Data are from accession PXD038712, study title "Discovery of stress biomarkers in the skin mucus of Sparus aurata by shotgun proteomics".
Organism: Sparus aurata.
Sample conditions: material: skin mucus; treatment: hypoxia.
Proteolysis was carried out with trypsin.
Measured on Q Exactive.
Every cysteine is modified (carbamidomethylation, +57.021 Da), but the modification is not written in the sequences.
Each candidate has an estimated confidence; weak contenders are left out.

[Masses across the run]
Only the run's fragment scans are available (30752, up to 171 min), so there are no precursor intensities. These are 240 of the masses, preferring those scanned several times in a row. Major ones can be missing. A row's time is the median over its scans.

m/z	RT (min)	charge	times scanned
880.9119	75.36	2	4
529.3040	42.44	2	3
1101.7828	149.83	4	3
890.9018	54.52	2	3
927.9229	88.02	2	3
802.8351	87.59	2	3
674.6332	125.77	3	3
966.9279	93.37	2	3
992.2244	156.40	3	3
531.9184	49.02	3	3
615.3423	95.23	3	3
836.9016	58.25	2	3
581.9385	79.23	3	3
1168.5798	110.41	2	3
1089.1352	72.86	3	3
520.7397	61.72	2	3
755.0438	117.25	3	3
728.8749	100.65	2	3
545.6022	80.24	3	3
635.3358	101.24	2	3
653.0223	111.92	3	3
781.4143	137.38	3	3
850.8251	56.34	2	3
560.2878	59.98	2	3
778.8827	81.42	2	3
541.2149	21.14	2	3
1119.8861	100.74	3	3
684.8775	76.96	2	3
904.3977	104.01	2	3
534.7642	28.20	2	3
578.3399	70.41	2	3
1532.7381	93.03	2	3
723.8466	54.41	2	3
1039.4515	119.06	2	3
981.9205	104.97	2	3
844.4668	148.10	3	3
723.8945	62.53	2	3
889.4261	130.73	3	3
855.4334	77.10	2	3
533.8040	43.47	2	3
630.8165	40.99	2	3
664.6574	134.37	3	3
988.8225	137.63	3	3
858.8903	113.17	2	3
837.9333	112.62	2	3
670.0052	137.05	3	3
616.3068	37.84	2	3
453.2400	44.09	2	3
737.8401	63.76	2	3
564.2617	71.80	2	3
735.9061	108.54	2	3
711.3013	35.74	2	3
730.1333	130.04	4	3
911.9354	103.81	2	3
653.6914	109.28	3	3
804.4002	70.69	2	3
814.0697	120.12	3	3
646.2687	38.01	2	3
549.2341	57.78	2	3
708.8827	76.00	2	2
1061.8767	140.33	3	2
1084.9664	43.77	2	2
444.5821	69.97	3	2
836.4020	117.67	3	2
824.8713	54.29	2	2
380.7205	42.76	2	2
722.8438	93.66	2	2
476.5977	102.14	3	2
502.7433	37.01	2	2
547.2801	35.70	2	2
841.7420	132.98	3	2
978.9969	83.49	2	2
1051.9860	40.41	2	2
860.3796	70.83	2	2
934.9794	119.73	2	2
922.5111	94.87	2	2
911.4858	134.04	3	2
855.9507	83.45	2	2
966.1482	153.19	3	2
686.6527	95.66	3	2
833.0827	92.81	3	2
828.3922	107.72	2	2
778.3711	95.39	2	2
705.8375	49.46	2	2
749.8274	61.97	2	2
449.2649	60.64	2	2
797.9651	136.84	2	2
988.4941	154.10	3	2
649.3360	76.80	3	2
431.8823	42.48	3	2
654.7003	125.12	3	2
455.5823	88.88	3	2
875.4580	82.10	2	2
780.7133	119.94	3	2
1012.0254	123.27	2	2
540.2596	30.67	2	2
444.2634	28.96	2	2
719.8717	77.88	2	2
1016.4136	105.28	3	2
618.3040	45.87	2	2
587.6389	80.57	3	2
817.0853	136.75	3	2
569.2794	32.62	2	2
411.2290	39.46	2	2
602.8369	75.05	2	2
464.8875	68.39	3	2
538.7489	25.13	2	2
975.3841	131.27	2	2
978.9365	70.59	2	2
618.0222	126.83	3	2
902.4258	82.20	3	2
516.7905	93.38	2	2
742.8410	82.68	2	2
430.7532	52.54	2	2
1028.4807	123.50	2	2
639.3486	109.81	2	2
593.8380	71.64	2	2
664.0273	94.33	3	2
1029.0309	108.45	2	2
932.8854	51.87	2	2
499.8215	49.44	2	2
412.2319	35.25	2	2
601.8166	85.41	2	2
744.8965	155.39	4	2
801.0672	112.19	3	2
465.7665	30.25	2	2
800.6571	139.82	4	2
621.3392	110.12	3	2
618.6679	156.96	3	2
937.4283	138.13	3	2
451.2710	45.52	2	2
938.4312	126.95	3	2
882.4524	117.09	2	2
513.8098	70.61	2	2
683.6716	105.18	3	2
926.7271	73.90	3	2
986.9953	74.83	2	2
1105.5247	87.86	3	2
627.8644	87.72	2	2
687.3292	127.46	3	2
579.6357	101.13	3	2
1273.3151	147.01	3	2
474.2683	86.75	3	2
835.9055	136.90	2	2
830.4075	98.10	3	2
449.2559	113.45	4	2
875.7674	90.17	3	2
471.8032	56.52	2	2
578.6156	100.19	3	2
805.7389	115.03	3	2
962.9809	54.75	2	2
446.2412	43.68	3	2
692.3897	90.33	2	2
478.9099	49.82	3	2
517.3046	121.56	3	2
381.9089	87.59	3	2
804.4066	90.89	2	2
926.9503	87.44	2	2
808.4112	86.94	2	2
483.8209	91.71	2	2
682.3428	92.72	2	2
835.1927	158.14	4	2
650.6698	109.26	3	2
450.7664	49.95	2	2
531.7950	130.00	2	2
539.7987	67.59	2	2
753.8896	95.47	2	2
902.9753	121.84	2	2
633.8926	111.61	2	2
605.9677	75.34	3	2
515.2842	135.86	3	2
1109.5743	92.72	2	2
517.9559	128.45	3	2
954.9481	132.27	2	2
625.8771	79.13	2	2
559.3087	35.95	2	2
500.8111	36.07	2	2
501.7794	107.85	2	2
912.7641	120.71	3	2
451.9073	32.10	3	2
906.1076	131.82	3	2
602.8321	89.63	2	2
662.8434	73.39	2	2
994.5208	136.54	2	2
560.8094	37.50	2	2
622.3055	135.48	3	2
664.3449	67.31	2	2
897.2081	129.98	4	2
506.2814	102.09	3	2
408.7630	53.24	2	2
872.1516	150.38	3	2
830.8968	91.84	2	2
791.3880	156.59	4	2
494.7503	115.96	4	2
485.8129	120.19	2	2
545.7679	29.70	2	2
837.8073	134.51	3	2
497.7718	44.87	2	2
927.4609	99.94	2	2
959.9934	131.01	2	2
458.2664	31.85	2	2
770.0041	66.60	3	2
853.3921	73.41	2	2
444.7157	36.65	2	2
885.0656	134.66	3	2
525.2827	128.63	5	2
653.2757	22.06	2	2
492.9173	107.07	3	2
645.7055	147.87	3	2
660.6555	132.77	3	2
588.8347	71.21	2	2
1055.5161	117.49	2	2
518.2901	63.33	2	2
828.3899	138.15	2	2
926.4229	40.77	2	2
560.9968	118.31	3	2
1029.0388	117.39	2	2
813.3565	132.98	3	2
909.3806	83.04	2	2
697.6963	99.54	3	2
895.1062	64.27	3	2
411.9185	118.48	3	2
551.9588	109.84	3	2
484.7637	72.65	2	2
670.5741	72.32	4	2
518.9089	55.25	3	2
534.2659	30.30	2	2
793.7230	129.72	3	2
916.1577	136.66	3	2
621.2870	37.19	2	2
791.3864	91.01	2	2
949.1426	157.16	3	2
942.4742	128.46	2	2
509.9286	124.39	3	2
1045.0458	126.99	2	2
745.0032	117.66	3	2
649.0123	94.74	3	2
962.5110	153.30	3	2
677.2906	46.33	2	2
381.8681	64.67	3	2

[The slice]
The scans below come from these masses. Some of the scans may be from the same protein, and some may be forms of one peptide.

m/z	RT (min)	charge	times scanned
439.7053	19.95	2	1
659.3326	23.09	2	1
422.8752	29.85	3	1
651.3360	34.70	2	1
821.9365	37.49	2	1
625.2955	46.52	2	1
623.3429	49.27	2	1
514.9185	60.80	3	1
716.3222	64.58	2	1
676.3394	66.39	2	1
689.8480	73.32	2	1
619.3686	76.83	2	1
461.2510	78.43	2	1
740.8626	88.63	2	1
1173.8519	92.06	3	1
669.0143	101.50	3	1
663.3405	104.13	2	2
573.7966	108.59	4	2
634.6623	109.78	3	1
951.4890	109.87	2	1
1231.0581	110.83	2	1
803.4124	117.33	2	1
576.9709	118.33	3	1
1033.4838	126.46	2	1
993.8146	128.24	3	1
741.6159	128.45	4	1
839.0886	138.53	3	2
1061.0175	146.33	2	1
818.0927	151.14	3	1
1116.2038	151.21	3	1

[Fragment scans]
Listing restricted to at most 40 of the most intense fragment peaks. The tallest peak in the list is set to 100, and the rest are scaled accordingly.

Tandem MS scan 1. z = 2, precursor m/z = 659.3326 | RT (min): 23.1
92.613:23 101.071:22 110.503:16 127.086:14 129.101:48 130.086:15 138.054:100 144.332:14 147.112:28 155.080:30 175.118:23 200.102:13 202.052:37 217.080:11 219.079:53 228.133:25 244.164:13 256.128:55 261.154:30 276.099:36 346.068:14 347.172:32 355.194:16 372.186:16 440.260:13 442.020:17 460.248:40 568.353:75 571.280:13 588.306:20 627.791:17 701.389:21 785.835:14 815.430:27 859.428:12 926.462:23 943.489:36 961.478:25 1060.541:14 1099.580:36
Peak annotations: 101.071 [Q immonium], 129.101 [y1-H2O], 130.086 [y1-NH3], 147.112 [y1], 155.080 [b2-CH4SO], 219.079 [b2], 261.154 [y2], 276.099 [b3], 372.186 [y3-NH3], 460.248 [y4], 571.280 [y5-NH3], 588.306 [y5], 701.389 [y6], 815.430 [y7], 926.462 [y8-NH3], 943.489 [y8], 1099.580 [y10]
Rank 1: AM(+15.99)GVQNLQAQNK [almost certain, 99%]

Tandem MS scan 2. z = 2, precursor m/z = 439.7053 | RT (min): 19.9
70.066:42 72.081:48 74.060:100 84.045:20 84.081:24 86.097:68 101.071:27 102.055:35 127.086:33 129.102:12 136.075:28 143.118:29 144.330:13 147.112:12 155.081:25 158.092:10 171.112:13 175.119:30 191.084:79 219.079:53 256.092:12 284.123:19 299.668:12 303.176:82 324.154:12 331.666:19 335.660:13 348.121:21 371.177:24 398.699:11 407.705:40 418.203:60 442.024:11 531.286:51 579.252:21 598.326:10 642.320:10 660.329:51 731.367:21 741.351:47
Peak annotations: 84.045 [E-H2O immonium], 86.097 [L/I immonium], 102.055 [E immonium], 155.081 [b2-CH4SO], 158.092 [y1-NH3], 175.119 [y1], 191.084 [a2], 219.079 [b2], 284.123 [b3-CH4SO], 303.176 [y3], 348.121 [b3], 407.705 [prec-CH4SO^2], 418.203 [y4], 531.286 [y5], 642.320 [y6-H2O], 660.329 [y6], 731.367 [y7]
Rank 1: M(+15.99)AEIDAGR [almost certain, 99%]

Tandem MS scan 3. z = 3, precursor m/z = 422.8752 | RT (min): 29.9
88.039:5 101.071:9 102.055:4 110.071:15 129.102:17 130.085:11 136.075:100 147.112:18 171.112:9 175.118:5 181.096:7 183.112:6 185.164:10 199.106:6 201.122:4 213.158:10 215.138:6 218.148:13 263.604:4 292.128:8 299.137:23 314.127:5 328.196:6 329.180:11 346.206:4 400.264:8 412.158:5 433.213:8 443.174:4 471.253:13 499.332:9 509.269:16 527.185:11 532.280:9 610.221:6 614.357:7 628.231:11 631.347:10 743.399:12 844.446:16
Peak annotations: 88.039 [D immonium], 101.071 [a1], 110.071 [H immonium], 129.102 [y1-H2O], 130.085 [y1-NH3], 136.075 [Y immonium], 147.112 [y1], 201.122 [y2-NH3], 215.138 [internal TL], 218.148 [y2], 263.604 [b4-H2O^2], 292.128 [b2], 314.127 [b5-H2O^2], 328.196 [y3-H2O], 329.180 [y3-NH3], 346.206 [y3], 412.158 [b3-NH3], 509.269 [y4], 527.185 [b4-NH3], 628.231 [b5-NH3]
Rank 1: QYHDTLYQAK [almost certain, 99%]

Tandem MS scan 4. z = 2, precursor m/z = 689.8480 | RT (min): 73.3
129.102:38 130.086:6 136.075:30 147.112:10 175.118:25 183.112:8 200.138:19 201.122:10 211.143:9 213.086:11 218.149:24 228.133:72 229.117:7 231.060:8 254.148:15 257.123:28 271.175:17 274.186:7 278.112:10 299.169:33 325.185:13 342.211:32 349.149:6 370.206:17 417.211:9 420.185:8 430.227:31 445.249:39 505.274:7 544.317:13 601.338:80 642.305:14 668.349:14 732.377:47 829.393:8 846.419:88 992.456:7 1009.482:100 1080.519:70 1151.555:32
Peak annotations: 136.075 [Y immonium], 175.118 [y1], 200.138 [a3], 228.133 [b3], 271.175 [a4], 274.186 [y2], 278.112 [internal YN], 299.169 [b4], 342.211 [a5], 349.149 [internal AYN], 370.206 [b5], 420.185 [internal AAYN], 445.249 [y4], 544.317 [y5], 601.338 [y6], 732.377 [y7], 829.393 [y8-NH3], 846.419 [y8], 992.456 [y9-NH3], 1009.482 [y9], 1080.519 [y10], 1151.555 [y11]
Rank 1: GGIAAYNMGVGNVR [almost certain, 99%]

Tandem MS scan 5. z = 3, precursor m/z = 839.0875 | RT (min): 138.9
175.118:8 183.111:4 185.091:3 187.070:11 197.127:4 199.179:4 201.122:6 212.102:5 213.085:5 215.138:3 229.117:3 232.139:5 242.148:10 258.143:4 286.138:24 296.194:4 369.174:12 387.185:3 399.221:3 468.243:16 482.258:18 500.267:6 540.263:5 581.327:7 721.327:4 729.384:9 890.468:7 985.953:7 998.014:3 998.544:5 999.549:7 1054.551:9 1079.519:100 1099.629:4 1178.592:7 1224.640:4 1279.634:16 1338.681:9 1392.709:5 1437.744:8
Peak annotations: 175.118 [y1], 183.111 [b2-H2O], 201.122 [b2], 258.143 [b3], 369.174 [b4-H2O], 387.185 [b4]
Rank 1: VTGEMVTRPAPPDRERQQEYR [more likely than not, 75%]; alternatively anything else [less likely, 25%]

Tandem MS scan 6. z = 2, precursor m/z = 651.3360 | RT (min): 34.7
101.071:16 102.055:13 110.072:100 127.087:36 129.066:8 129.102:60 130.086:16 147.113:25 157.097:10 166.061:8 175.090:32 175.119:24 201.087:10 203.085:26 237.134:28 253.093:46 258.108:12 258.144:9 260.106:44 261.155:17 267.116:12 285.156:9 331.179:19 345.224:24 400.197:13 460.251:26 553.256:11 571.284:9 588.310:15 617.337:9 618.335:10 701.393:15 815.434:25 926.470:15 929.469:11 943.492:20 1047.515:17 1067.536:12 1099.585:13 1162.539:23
Relative to scan 1, this peptide measures about 15.99 Da lighter. Shared peaks include scan 1's y1, y2, y4, y5, y6, y7, y8 and y10. Shifted by that mass: scan 1's b2 to 203.085, b3 to 260.106.
Peak annotations: 101.071 [Q immonium], 129.102 [y1-H2O], 130.086 [y1-NH3], 147.113 [y1], 175.090 [a2], 203.085 [b2], 260.106 [b3], 261.155 [y2], 285.156 [internal GVQ], 460.251 [y4], 571.284 [y5-NH3], 588.310 [y5], 701.393 [y6], 815.434 [y7], 926.470 [y8-NH3], 943.492 [y8], 1099.585 [y10]
Rank 1: AMGVQNLQAQNK [almost certain, 99%]

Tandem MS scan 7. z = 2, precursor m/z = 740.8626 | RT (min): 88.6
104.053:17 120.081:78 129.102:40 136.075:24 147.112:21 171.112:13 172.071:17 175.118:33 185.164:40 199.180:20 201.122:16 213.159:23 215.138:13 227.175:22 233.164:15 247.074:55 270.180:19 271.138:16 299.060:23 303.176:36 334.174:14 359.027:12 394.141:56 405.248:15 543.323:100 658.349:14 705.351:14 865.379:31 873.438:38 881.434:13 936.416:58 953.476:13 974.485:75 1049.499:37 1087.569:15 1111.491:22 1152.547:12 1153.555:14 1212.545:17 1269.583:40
Peak annotations: 104.053 [M immonium], 120.081 [F immonium], 171.112 [internal AV], 175.118 [y1], 201.122 [internal VT], 215.138 [internal LT], 247.074 [b2], 394.141 [b3], 543.323 [y5], 658.349 [y6], 873.438 [y8], 974.485 [y9], 1087.569 [y10]
Rank 1: MDFLTSQDPAVTR [highly likely, 90%]
Apparently also in the isolation window: LVGYLACSLSDQR [z=2] - 213.159 [b2], 270.180 [b3], 303.176 [y2], 705.351 [y6], 865.379 [y7], 936.416 [y8], 1049.499 [y9], 1269.583 [y11]

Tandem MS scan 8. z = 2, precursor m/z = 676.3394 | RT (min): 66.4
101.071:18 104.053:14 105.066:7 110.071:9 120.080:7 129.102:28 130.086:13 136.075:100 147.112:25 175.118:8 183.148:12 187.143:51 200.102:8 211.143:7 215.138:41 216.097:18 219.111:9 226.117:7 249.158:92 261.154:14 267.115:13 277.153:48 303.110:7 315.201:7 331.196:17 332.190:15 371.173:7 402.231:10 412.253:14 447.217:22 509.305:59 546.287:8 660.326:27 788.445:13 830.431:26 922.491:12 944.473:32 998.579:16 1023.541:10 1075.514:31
Peak annotations: 104.053 [M immonium], 129.102 [y1-H2O], 130.086 [y1-NH3], 136.075 [Y immonium], 147.112 [y1], 249.158 [a2], 261.154 [y2], 277.153 [b2], 303.110 [internal MNG], 332.190 [y3], 447.217 [y4], 546.287 [y5], 660.326 [y6], 830.431 [y8], 944.473 [y9], 1075.514 [y10]
Rank 1: IYMNGINVDANK [almost certain, 99%]
Apparently also in the isolation window: TLLTGENIPPPAK [z=2] - 215.138 [b2], 315.201 [y3], 412.253 [y4], 509.305 [y5], 922.491 [y9], 1023.541 [y10]

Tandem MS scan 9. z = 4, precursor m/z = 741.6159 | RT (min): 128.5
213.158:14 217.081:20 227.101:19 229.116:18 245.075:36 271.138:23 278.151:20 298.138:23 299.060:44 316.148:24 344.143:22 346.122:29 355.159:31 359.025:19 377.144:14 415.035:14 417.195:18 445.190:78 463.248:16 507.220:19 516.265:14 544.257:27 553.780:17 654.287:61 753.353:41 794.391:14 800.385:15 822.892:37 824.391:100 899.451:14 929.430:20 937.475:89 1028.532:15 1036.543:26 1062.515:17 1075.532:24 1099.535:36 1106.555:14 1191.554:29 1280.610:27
Peak annotations: 213.158 [b2], 463.248 [y5], 800.385 [y8], 822.892 [y15^2], 899.451 [y9], 1062.515 [y10], 1075.532 [b10], 1191.554 [y11]
Rank 1: LVGSLYQEANIMPEQVEYVEAHGTGTK [highly likely, 90%]

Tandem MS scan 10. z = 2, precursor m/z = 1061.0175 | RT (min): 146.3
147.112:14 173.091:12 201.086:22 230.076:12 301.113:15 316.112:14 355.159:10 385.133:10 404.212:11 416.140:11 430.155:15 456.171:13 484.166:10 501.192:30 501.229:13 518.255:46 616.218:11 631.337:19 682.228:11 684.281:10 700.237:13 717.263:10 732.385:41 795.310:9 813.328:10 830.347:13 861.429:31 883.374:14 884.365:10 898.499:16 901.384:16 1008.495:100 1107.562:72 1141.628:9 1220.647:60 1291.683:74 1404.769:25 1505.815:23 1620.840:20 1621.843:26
Peak annotations: 147.112 [y1], 173.091 [a2], 201.086 [b2], 230.076 [internal DN], 301.113 [internal DNA], 316.112 [b3], 404.212 [y3], 416.140 [internal DNAD], 430.155 [b4], 484.166 [b5-NH3], 501.192 [b5], 501.229 [y4-NH3], 518.255 [y4], 616.218 [b6], 631.337 [y5], 700.237 [b7-NH3], 717.263 [b7], 732.385 [y6], 813.328 [b8-NH3], 830.347 [b8], 861.429 [y7], 883.374 [b9-H2O], 884.365 [b9-NH3], 901.384 [b9], 1008.495 [y8], 1107.562 [y9], 1220.647 [y10], 1291.683 [y11], 1404.769 [y12], 1505.815 [y13], 1620.840 [y14], 1621.843 [y14+i]
Rank 1: AEDNADTLALVFETLNQEK [almost certain, 99%]

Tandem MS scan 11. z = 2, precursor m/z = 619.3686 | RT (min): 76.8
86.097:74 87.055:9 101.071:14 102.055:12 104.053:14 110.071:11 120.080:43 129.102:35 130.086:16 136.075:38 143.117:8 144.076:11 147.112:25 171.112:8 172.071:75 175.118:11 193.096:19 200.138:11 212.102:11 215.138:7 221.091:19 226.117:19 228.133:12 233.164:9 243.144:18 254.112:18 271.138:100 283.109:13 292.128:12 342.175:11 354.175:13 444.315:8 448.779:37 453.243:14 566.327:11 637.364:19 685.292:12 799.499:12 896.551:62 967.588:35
Peak annotations: 86.097 [L/I immonium], 87.055 [a1], 101.071 [Q immonium], 129.102 [y1-H2O], 130.086 [y1-NH3], 143.117 [internal VA-CO], 144.076 [a2], 147.112 [y1], 171.112 [internal VA], 172.071 [b2], 200.138 [internal QV-CO], 226.117 [internal APG], 228.133 [internal QV], 243.144 [a3], 254.112 [b3-NH3], 271.138 [b3], 342.175 [b4], 354.175 [internal PGAQ], 444.315 [y4], 448.779 [y9^2], 453.243 [internal PGAQV], 566.327 [internal PGAQVL], 799.499 [y8], 896.551 [y9], 967.588 [y10]
Rank 1: NGVAPGAQVLALK [almost certain, 99%]

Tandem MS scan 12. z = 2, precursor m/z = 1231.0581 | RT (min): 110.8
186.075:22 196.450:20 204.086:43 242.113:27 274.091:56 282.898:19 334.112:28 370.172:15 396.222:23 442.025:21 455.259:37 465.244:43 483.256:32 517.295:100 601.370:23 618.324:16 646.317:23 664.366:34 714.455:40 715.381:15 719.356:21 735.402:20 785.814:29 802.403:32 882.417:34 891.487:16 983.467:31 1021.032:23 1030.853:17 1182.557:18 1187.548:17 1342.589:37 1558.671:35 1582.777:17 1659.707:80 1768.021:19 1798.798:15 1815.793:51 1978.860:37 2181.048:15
Peak annotations: 242.113 [b3], 370.172 [b5], 396.222 [internal PGAGL], 455.259 [a6], 465.244 [b6-H2O], 483.256 [b6], 618.324 [a7], 646.317 [b7], 719.356 [y6], 802.403 [b9], 882.417 [y7], 983.467 [y8], 1182.557 [y10], 1187.548 [y22^2], 1342.589 [y11], 1558.671 [y13], 1659.707 [y14], 1798.798 [y16-NH3], 1815.793 [y16], 1978.860 [y17]
Rank 1: SPGAGLYGVTSECAQTYQDDLTK [almost certain, 99%]

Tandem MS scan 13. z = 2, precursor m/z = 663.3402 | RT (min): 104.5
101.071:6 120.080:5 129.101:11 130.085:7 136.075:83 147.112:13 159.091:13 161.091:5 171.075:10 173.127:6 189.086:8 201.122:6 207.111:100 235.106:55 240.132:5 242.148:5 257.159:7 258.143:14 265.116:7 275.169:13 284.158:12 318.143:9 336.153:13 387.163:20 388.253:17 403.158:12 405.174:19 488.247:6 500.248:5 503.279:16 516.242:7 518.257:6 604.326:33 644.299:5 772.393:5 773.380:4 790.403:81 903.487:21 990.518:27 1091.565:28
Peak annotations: 101.071 [Q immonium], 129.101 [y1-H2O], 130.085 [y1-NH3], 136.075 [Y immonium], 147.112 [y1], 159.091 [W immonium], 161.091 [internal TS-CO], 171.075 [internal TS-H2O], 173.127 [internal SI-CO], 189.086 [internal TS], 201.122 [internal SI], 207.111 [a2], 235.106 [b2], 242.148 [internal LQ], 257.159 [y2-H2O], 258.143 [y2-NH3], 265.116 [internal YT], 275.169 [y2], 318.143 [b3-H2O], 336.153 [b3], 388.253 [y3], 403.158 [internal WTD], 405.174 [b4-H2O], 488.247 [internal TSIW], 503.279 [y4], 516.242 [internal IWTD], 518.257 [b5-H2O], 604.326 [y5], 772.393 [y6-H2O], 773.380 [y6-NH3], 790.403 [y6], 903.487 [y7], 990.518 [y8], 1091.565 [y9]
Rank 1: AYTSIWTDLQK [almost certain, 99%]

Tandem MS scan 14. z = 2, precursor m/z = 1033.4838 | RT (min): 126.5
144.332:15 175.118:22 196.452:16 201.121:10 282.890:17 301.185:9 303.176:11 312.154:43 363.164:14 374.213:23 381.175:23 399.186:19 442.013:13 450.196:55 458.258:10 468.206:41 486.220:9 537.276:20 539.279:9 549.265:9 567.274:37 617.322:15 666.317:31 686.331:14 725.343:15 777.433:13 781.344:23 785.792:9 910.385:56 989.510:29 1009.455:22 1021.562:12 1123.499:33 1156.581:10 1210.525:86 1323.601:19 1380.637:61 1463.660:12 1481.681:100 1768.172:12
Peak annotations: 175.118 [y1], 201.121 [internal LS], 303.176 [y2], 312.154 [b3], 363.164 [internal YAQ], 374.213 [y3], 381.175 [b4-H2O], 399.186 [b4], 468.206 [b5-H2O], 486.220 [b5], 537.276 [y4], 567.274 [b6-H2O], 666.317 [y5], 686.331 [b7], 725.343 [b8-H2O], 781.344 [y6], 910.385 [y7], 1009.455 [y8], 1123.499 [y9], 1156.581 [b12], 1210.525 [y10], 1323.601 [y11], 1380.637 [y12], 1463.660 [y13-H2O], 1481.681 [y13]
Rank 1: (-17.03)-QLSSSVTGLSNVEDEYAQR [almost certain, 99%]

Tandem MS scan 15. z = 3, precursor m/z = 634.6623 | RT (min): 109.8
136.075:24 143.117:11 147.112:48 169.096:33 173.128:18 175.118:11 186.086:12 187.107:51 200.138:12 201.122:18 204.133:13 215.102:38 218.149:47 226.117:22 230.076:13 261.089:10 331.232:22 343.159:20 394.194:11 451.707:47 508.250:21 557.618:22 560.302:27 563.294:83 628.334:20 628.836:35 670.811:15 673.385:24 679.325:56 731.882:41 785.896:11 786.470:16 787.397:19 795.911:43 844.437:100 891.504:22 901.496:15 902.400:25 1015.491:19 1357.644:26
Peak annotations: 136.075 [Y immonium], 147.112 [y1], 187.107 [a2], 200.138 [y2-H2O], 201.122 [y2-NH3], 215.102 [b2], 218.149 [y2], 226.117 [internal PQ], 230.076 [internal ND], 331.232 [y3], 343.159 [internal IND], 560.302 [y5], 563.294 [y14^3], 673.385 [y6], 731.882 [y12^2], 786.470 [y7], 787.397 [y13-NH3^2], 795.911 [y13^2], 844.437 [y14^2], 901.496 [y8]
Rank 1: VDPQNRYQDLINDIAK [almost certain, 99%]

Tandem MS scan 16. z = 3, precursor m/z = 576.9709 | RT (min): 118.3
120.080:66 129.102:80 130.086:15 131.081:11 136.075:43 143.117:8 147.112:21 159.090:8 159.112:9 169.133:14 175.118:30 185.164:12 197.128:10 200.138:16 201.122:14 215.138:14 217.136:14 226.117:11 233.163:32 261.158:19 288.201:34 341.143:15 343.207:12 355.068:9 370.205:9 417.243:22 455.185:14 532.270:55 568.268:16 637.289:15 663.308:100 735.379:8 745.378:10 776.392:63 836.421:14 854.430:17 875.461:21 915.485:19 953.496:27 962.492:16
Peak annotations: 120.080 [F immonium], 175.118 [y1], 233.163 [a2], 261.158 [b2], 343.207 [y3], 745.378 [y7], 915.485 [y9]
Rank 1: IFIMATHGILSSDAPR [highly likely, 90%]

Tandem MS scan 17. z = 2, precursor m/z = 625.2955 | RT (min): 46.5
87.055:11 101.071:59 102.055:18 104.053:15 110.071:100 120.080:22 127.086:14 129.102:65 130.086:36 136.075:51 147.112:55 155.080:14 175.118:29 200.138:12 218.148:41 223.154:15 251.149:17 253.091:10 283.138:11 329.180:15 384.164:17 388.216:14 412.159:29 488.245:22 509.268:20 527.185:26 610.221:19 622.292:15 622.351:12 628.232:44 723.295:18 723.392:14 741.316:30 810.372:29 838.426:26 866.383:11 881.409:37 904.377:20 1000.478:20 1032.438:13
Compared with scan 3, the neutral mass is about 17.03 Da lighter. Shared peaks include scan 3's y1, y2 and y4.
Peak annotations: 101.071 [Q immonium], 110.071 [H immonium], 129.102 [y1-H2O], 130.086 [y1-NH3], 136.075 [Y immonium], 147.112 [y1], 200.138 [y2-H2O], 218.148 [y2], 253.091 [internal HD], 329.180 [y3-NH3], 384.164 [a3], 412.159 [b3], 488.245 [y8^2], 509.268 [y4], 527.185 [b4], 610.221 [b5-H2O], 622.351 [y5], 628.232 [b5], 723.392 [y6], 741.316 [b6], 838.426 [y7], 904.377 [b7], 1032.438 [b8]
Rank 1: (-17.03)-QYHDTLYQAK [almost certain, 99%]

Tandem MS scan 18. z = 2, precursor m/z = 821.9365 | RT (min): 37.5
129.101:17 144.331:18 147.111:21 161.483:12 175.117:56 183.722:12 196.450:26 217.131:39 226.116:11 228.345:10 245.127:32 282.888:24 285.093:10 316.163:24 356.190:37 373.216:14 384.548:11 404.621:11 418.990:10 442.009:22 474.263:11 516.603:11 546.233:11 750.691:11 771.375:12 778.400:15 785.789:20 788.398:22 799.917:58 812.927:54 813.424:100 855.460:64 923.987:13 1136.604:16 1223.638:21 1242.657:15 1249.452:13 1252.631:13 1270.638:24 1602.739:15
Peak annotations: 175.117 [y1], 217.131 [a2], 245.127 [b2], 316.163 [b3], 356.190 [y3-NH3], 373.216 [y3], 474.263 [y4], 771.375 [b8-NH3], 788.398 [b8], 812.927 [prec-H2O^2], 813.424 [prec-NH3^2], 855.460 [y9], 1136.604 [y12-NH3], 1223.638 [y13-NH3], 1252.631 [b14-H2O], 1270.638 [b14]
Rank 1: PFASSAARPAAAATPTR [highly likely, 90%]

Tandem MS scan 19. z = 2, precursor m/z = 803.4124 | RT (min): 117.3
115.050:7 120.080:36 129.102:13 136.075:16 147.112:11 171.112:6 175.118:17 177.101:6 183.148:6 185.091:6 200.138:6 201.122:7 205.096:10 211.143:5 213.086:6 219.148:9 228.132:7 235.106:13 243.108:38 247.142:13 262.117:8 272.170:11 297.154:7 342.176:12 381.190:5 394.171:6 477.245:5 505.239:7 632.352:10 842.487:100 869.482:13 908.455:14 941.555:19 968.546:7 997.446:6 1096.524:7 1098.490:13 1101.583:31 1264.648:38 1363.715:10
Peak annotations: 115.050 [b2], 136.075 [Y immonium], 171.112 [internal IG], 175.118 [y1], 183.148 [internal PI-CO], 200.138 [internal QV-CO], 211.143 [internal PI], 228.132 [internal QV], 243.108 [b3], 342.176 [b4], 477.245 [a5], 505.239 [b5], 632.352 [y6], 842.487 [y8], 941.555 [y9], 1101.583 [y10], 1264.648 [y11], 1363.715 [y12]
Rank 1: GGQVYCVPIGGMLVR [almost certain, 99%]

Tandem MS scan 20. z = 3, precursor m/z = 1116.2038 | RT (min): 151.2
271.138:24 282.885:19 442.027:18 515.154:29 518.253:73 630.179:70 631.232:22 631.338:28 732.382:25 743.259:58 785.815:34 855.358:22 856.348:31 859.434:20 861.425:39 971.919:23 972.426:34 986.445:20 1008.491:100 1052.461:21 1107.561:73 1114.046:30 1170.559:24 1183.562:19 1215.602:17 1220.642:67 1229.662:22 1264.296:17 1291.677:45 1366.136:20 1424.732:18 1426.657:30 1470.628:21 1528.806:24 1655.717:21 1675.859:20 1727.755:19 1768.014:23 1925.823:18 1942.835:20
Compared with scan 10, the neutral mass is about 1225.57 Da heavier. Recurring here: that scan's y4, y5, y6, y7, y8, y9, y10 and y11. Moved by the same mass: scan 10's b2 to 1426.657 (b13 here), b4 to 1655.717 (b15 here), b7 to 1942.835 (b18 here).
Peak annotations: 515.154 [b5], 518.253 [y4], 630.179 [b6], 631.338 [y5], 732.382 [y6], 743.259 [b7], 856.348 [b8], 861.425 [y7], 971.919 [b18^2], 972.426 [b18^2+i], 1008.491 [y8], 1052.461 [b10-H2O], 1107.561 [y9], 1220.642 [y10], 1291.677 [y11], 1426.657 [b13], 1655.717 [b15], 1925.823 [b18-NH3], 1942.835 [b18]
Rank 1: CAGN(-17.03)EDIITLRAEDNADTLALVFETLNQEK [more likely than not, 70%]; alternatively anything else [less likely, 30%]

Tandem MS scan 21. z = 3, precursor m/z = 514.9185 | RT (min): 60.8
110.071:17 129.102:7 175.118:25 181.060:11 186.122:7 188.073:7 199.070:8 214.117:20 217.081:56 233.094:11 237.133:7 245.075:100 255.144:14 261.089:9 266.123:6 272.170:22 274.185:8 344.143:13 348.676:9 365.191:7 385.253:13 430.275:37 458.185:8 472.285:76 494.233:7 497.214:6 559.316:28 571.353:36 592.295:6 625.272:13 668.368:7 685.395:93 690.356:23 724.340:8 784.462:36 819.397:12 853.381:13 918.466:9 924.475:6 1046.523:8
Peak annotations: 110.071 [H immonium], 175.118 [y1], 233.094 [a2], 261.089 [b2], 274.185 [y2], 365.191 [internal VHQ], 430.275 [y4], 494.233 [internal EVHQ], 497.214 [b4], 559.316 [y5], 592.295 [y10^2], 625.272 [b5], 690.356 [y6], 724.340 [b6], 819.397 [y7], 853.381 [b7], 918.466 [y8], 1046.523 [y9]
Rank 1: MEVHQVEMEGVVR [almost certain, 99%]
Apparently also in the isolation window: DEVNVSLPR [z=2] - 245.075 [b2], 272.170 [y2], 344.143 [b3], 385.253 [y3], 458.185 [b4], 472.285 [y4], 571.353 [y5], 685.395 [y6], 784.462 [y7]

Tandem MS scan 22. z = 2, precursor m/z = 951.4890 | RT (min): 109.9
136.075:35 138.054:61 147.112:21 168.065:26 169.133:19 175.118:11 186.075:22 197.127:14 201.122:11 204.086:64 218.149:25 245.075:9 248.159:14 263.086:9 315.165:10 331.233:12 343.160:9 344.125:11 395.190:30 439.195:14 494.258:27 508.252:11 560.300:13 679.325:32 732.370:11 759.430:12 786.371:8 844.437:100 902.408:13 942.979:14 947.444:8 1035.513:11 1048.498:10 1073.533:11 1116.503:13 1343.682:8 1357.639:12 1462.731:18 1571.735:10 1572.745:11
Same neutral mass as scan 15, at another charge and at about the same time. Recurring here: scan 15's y1, y2, y3, y5 and y14^2.
Peak annotations: 136.075 [Y immonium], 147.112 [y1], 201.122 [y2-NH3], 218.149 [y2], 331.233 [y3], 343.160 [internal IND], 560.300 [y5], 786.371 [b13^2], 844.437 [y14^2], 942.979 [prec-NH3^2], 1116.503 [b9], 1571.735 [b13], 1572.745 [b13+i]
Rank 1: VDPQNRYQDLINDIAK [highly likely, 90%]

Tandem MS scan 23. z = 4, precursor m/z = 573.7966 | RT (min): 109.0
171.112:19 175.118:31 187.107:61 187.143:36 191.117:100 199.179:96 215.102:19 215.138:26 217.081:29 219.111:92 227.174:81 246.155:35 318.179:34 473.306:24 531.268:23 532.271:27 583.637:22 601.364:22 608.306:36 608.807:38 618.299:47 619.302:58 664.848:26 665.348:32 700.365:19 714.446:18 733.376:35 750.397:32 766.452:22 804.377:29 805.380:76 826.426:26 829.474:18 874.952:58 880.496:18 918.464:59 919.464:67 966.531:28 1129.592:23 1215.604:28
Peak annotations: 175.118 [y1], 187.143 [a2], 215.138 [b2], 246.155 [y2], 583.637 [y15^3], 601.364 [y5], 714.446 [y6], 733.376 [y12^2], 826.426 [y14^2], 829.474 [y7], 874.952 [y15^2], 966.531 [y8], 1129.592 [y9]
Rank 1: LTDVDPSVAQHYHDILLEAR [almost certain, 99%]

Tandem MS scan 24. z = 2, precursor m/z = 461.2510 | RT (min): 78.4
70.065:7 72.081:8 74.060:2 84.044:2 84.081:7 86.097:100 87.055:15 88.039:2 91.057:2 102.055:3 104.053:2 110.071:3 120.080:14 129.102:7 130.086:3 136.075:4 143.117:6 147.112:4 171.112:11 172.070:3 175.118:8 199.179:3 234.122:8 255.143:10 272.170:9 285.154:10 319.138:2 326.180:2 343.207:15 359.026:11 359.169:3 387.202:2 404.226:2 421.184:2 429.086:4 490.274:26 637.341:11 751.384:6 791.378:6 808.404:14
Peak annotations: 70.065 [P immonium], 86.097 [L/I immonium], 87.055 [N immonium], 120.080 [F immonium], 143.117 [a2], 171.112 [b2], 172.070 [internal GN], 175.118 [y1], 255.143 [y2-NH3], 272.170 [y2], 285.154 [b3], 319.138 [internal GNF], 326.180 [y3-NH3], 343.207 [y3], 490.274 [y4], 637.341 [y5], 751.384 [y6], 791.378 [y7-NH3], 808.404 [y7]
Rank 1: LGNFFAPR [almost certain, 99%]

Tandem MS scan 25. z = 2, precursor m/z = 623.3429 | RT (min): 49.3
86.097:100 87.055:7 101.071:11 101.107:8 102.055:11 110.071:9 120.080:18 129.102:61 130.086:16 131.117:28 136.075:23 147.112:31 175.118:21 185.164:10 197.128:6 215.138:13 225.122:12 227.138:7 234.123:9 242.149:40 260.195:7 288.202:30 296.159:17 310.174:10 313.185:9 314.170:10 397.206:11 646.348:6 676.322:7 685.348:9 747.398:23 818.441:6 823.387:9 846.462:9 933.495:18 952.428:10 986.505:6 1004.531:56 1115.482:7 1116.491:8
Peak annotations: 86.097 [L/I immonium], 101.071 [Q immonium], 102.055 [E immonium], 175.118 [y1], 225.122 [b2-NH3], 242.149 [b2], 296.159 [b3-NH3], 313.185 [b3], 646.348 [y5], 747.398 [y6], 846.462 [y7], 933.495 [y8], 1004.531 [y9]
Rank 1: LQASVTELQTR [almost certain, 99%]

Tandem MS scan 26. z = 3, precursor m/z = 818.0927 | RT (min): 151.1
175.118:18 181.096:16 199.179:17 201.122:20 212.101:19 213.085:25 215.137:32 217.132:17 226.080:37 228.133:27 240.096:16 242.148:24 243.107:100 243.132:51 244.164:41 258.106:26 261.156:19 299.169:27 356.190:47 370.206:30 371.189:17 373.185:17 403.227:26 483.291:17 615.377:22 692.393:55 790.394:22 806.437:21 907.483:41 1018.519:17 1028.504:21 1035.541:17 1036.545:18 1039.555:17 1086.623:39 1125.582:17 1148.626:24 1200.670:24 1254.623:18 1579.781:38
Peak annotations: 201.122 [y2-NH3], 215.137 [a2], 243.132 [b2], 692.393 [y6], 806.437 [y7], 907.483 [y8], 1018.519 [y9-NH3], 1028.504 [b8], 1035.541 [y9], 1036.545 [y9+i], 1148.626 [y10]
Rank 1: LEAYQYLFYLLQTNPTYLAK [highly likely, 90%]
Apparently also in the isolation window: INAALINPTMLVNPFQVLVAANK [z=3] - 228.133 [b2], 261.156 [y2], 299.169 [b3], 370.206 [b4], 403.227 [y4], 483.291 [b5], 615.377 [y6], 1039.555 [b10], 1086.623 [y10], 1200.670 [y11]

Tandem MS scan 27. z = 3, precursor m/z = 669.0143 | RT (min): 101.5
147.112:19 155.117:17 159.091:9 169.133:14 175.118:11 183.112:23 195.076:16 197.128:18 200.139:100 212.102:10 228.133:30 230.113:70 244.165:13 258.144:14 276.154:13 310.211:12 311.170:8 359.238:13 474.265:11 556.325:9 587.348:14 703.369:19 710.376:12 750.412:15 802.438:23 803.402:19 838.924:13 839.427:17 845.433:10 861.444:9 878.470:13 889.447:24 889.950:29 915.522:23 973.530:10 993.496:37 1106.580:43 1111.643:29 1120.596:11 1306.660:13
Peak annotations: 147.112 [y1], 200.139 [a2], 212.102 [internal TAG-H2O], 228.133 [b2], 230.113 [internal TAG], 258.144 [y2-H2O], 276.154 [y2], 311.170 [b3-H2O], 710.376 [y12^2], 803.402 [y14^2], 838.924 [y15^2], 839.427 [y15^2+i], 845.433 [y7], 889.447 [y16^2], 889.950 [y16^2+i], 973.530 [y8], 1120.596 [y9], 1306.660 [y11]
Rank 1: NLTAGELGEFKDQLNVEK [almost certain, 99%]

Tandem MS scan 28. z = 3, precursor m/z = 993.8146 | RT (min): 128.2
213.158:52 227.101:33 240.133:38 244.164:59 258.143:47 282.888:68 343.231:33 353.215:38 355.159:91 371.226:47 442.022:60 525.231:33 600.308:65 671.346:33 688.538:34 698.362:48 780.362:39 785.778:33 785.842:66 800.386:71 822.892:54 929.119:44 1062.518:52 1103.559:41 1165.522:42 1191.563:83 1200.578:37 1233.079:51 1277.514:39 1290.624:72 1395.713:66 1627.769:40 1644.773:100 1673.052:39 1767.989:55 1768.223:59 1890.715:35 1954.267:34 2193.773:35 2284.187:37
Compared with scan 9, the neutral mass is about 15.99 Da heavier. The peaks in common include that scan's b2, y8, y10, y11 and y15^2.
Peak annotations: 213.158 [b2], 240.133 [internal GSL-H2O], 258.143 [internal GSL], 355.159 [internal PEQ], 600.308 [y6], 671.346 [y7], 800.386 [y8], 822.892 [y15^2], 1062.518 [y10], 1165.522 [y21-NH3^2], 1191.563 [y11], 1290.624 [y12], 1627.769 [y15-NH3], 1644.773 [y15]
Rank 1: LVGSLYQEANIM(+15.99)PEQVEYVEAHGTGTK [highly likely, 90%]

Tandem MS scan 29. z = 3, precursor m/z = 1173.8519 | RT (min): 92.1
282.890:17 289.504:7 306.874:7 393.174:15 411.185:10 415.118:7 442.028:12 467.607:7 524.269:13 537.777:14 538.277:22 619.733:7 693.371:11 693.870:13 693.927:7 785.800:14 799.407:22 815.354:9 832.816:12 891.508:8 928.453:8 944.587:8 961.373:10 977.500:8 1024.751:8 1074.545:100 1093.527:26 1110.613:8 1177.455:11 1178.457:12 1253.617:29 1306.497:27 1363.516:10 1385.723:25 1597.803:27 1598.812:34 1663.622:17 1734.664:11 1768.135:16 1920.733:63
Peak annotations: no assignments
Rank 1: unidentified

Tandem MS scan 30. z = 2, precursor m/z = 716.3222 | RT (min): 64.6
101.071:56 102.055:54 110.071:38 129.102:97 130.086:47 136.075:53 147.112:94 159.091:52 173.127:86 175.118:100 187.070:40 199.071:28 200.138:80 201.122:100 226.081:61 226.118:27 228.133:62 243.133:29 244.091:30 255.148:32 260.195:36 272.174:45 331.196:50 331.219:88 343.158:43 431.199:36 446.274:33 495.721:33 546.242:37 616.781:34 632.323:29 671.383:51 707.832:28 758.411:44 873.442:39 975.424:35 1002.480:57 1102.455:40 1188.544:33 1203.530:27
Peak annotations: 101.071 [Q immonium], 102.055 [a1], 129.102 [y1-H2O], 130.086 [y1-NH3], 147.112 [y1], 159.091 [W immonium], 226.081 [b2-H2O], 244.091 [b2], 260.195 [y2], 446.274 [y3], 671.383 [y5], 758.411 [y6], 873.442 [y7], 1002.480 [y8], 1188.544 [y10]
Rank 1: ENGEEDSPQWLK [almost certain, 99%]

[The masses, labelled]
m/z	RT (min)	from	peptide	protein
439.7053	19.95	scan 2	M(+15.99)AEIDAGR	a variant or close relative of Lysozyme g (A0A671VMJ6)
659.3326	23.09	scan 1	AM(+15.99)GVQNLQAQNK	IQGAP1
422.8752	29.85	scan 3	QYHDTLYQAK	IQGAP1
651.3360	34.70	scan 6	AMGVQNLQAQNK	IQGAP1
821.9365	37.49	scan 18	PFASSAARPAAAATPTR	CAP1
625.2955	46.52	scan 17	(-17.03)-QYHDTLYQAK	IQGAP1
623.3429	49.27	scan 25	LQASVTELQTR	TRIP11
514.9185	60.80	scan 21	MEVHQVEMEGVVR	Caveolae associated protein 2b (A0A671YW72)
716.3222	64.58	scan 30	ENGEEDSPQWLK	Trichohyalin-like (A0A671U6P6)
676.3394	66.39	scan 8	IYMNGINVDANK	FASN
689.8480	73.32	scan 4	GGIAAYNMGVGNVR	Lysozyme g (A0A671VMJ6)
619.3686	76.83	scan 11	NGVAPGAQVLALK	TPP2
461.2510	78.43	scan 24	LGNFFAPR	IQGAP1
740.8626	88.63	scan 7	MDFLTSQDPAVTR	IQGAP1
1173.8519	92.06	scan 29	no label	-
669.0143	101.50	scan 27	NLTAGELGEFKDQLNVEK	PYD and CARD domain containing (A0A671Y486)
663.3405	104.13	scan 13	AYTSIWTDLQK	CAP1
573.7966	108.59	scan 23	LTDVDPSVAQHYHDILLEAR	IQGAP1
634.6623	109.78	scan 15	VDPQNRYQDLINDIAK	IQGAP1
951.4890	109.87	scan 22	VDPQNRYQDLINDIAK	IQGAP1
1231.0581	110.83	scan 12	SPGAGLYGVTSECAQTYQDDLTK	IQGAP1
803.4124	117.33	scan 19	GGQVYCVPIGGMLVR	PSMB6
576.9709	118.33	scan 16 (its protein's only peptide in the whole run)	IFIMATHGILSSDAPR	PRPSAP2 (rests on one peptide)
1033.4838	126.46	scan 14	(-17.03)-QLSSSVTGLSNVEDEYAQR	IQGAP1
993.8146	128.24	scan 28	LVGSLYQEANIM(+15.99)PEQVEYVEAHGTGTK	FASN
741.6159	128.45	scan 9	LVGSLYQEANIMPEQVEYVEAHGTGTK	FASN
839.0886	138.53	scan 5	VTGEMVTRPAPPDRERQQEYR (uncertain)	-
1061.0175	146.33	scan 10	AEDNADTLALVFETLNQEK	PCNA
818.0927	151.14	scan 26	LEAYQYLFYLLQTNPTYLAK	IQGAP1
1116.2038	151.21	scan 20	CAGN(-17.03)EDIITLRAEDNADTLALVFETLNQEK (uncertain)	PCNA, if the peptide is right

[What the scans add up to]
- Scans 1, 3, 6, 7, 12, 14, 15, 17, 22, 23, 24 and 26: 9 peptides of IQ motif containing GTPase activating protein 1 (IQGAP1, A0A671W1W4). These scans cover residues 79-86, 255-264, 329-340, 475-493, 565-584, 645-667, 766-778, 966-985 and 1468-1483 of its 1653 residues.
- Scans 2 and 4: 2 peptides of Lysozyme g (LOC115585860, A0A671VMJ6) or of its close relatives.
- Scans 8, 9 and 28: 2 peptides of Fatty acid synthase (FASN, A0A671VHI6). These scans cover residues 272-298 and 781-792 of its 2493 residues.
- Scans 13 and 18: 2 peptides of Adenylyl cyclase-associated protein (CAP1, A0A671U7N5). These scans cover residues 185-195 and 302-318 of its 477 residues.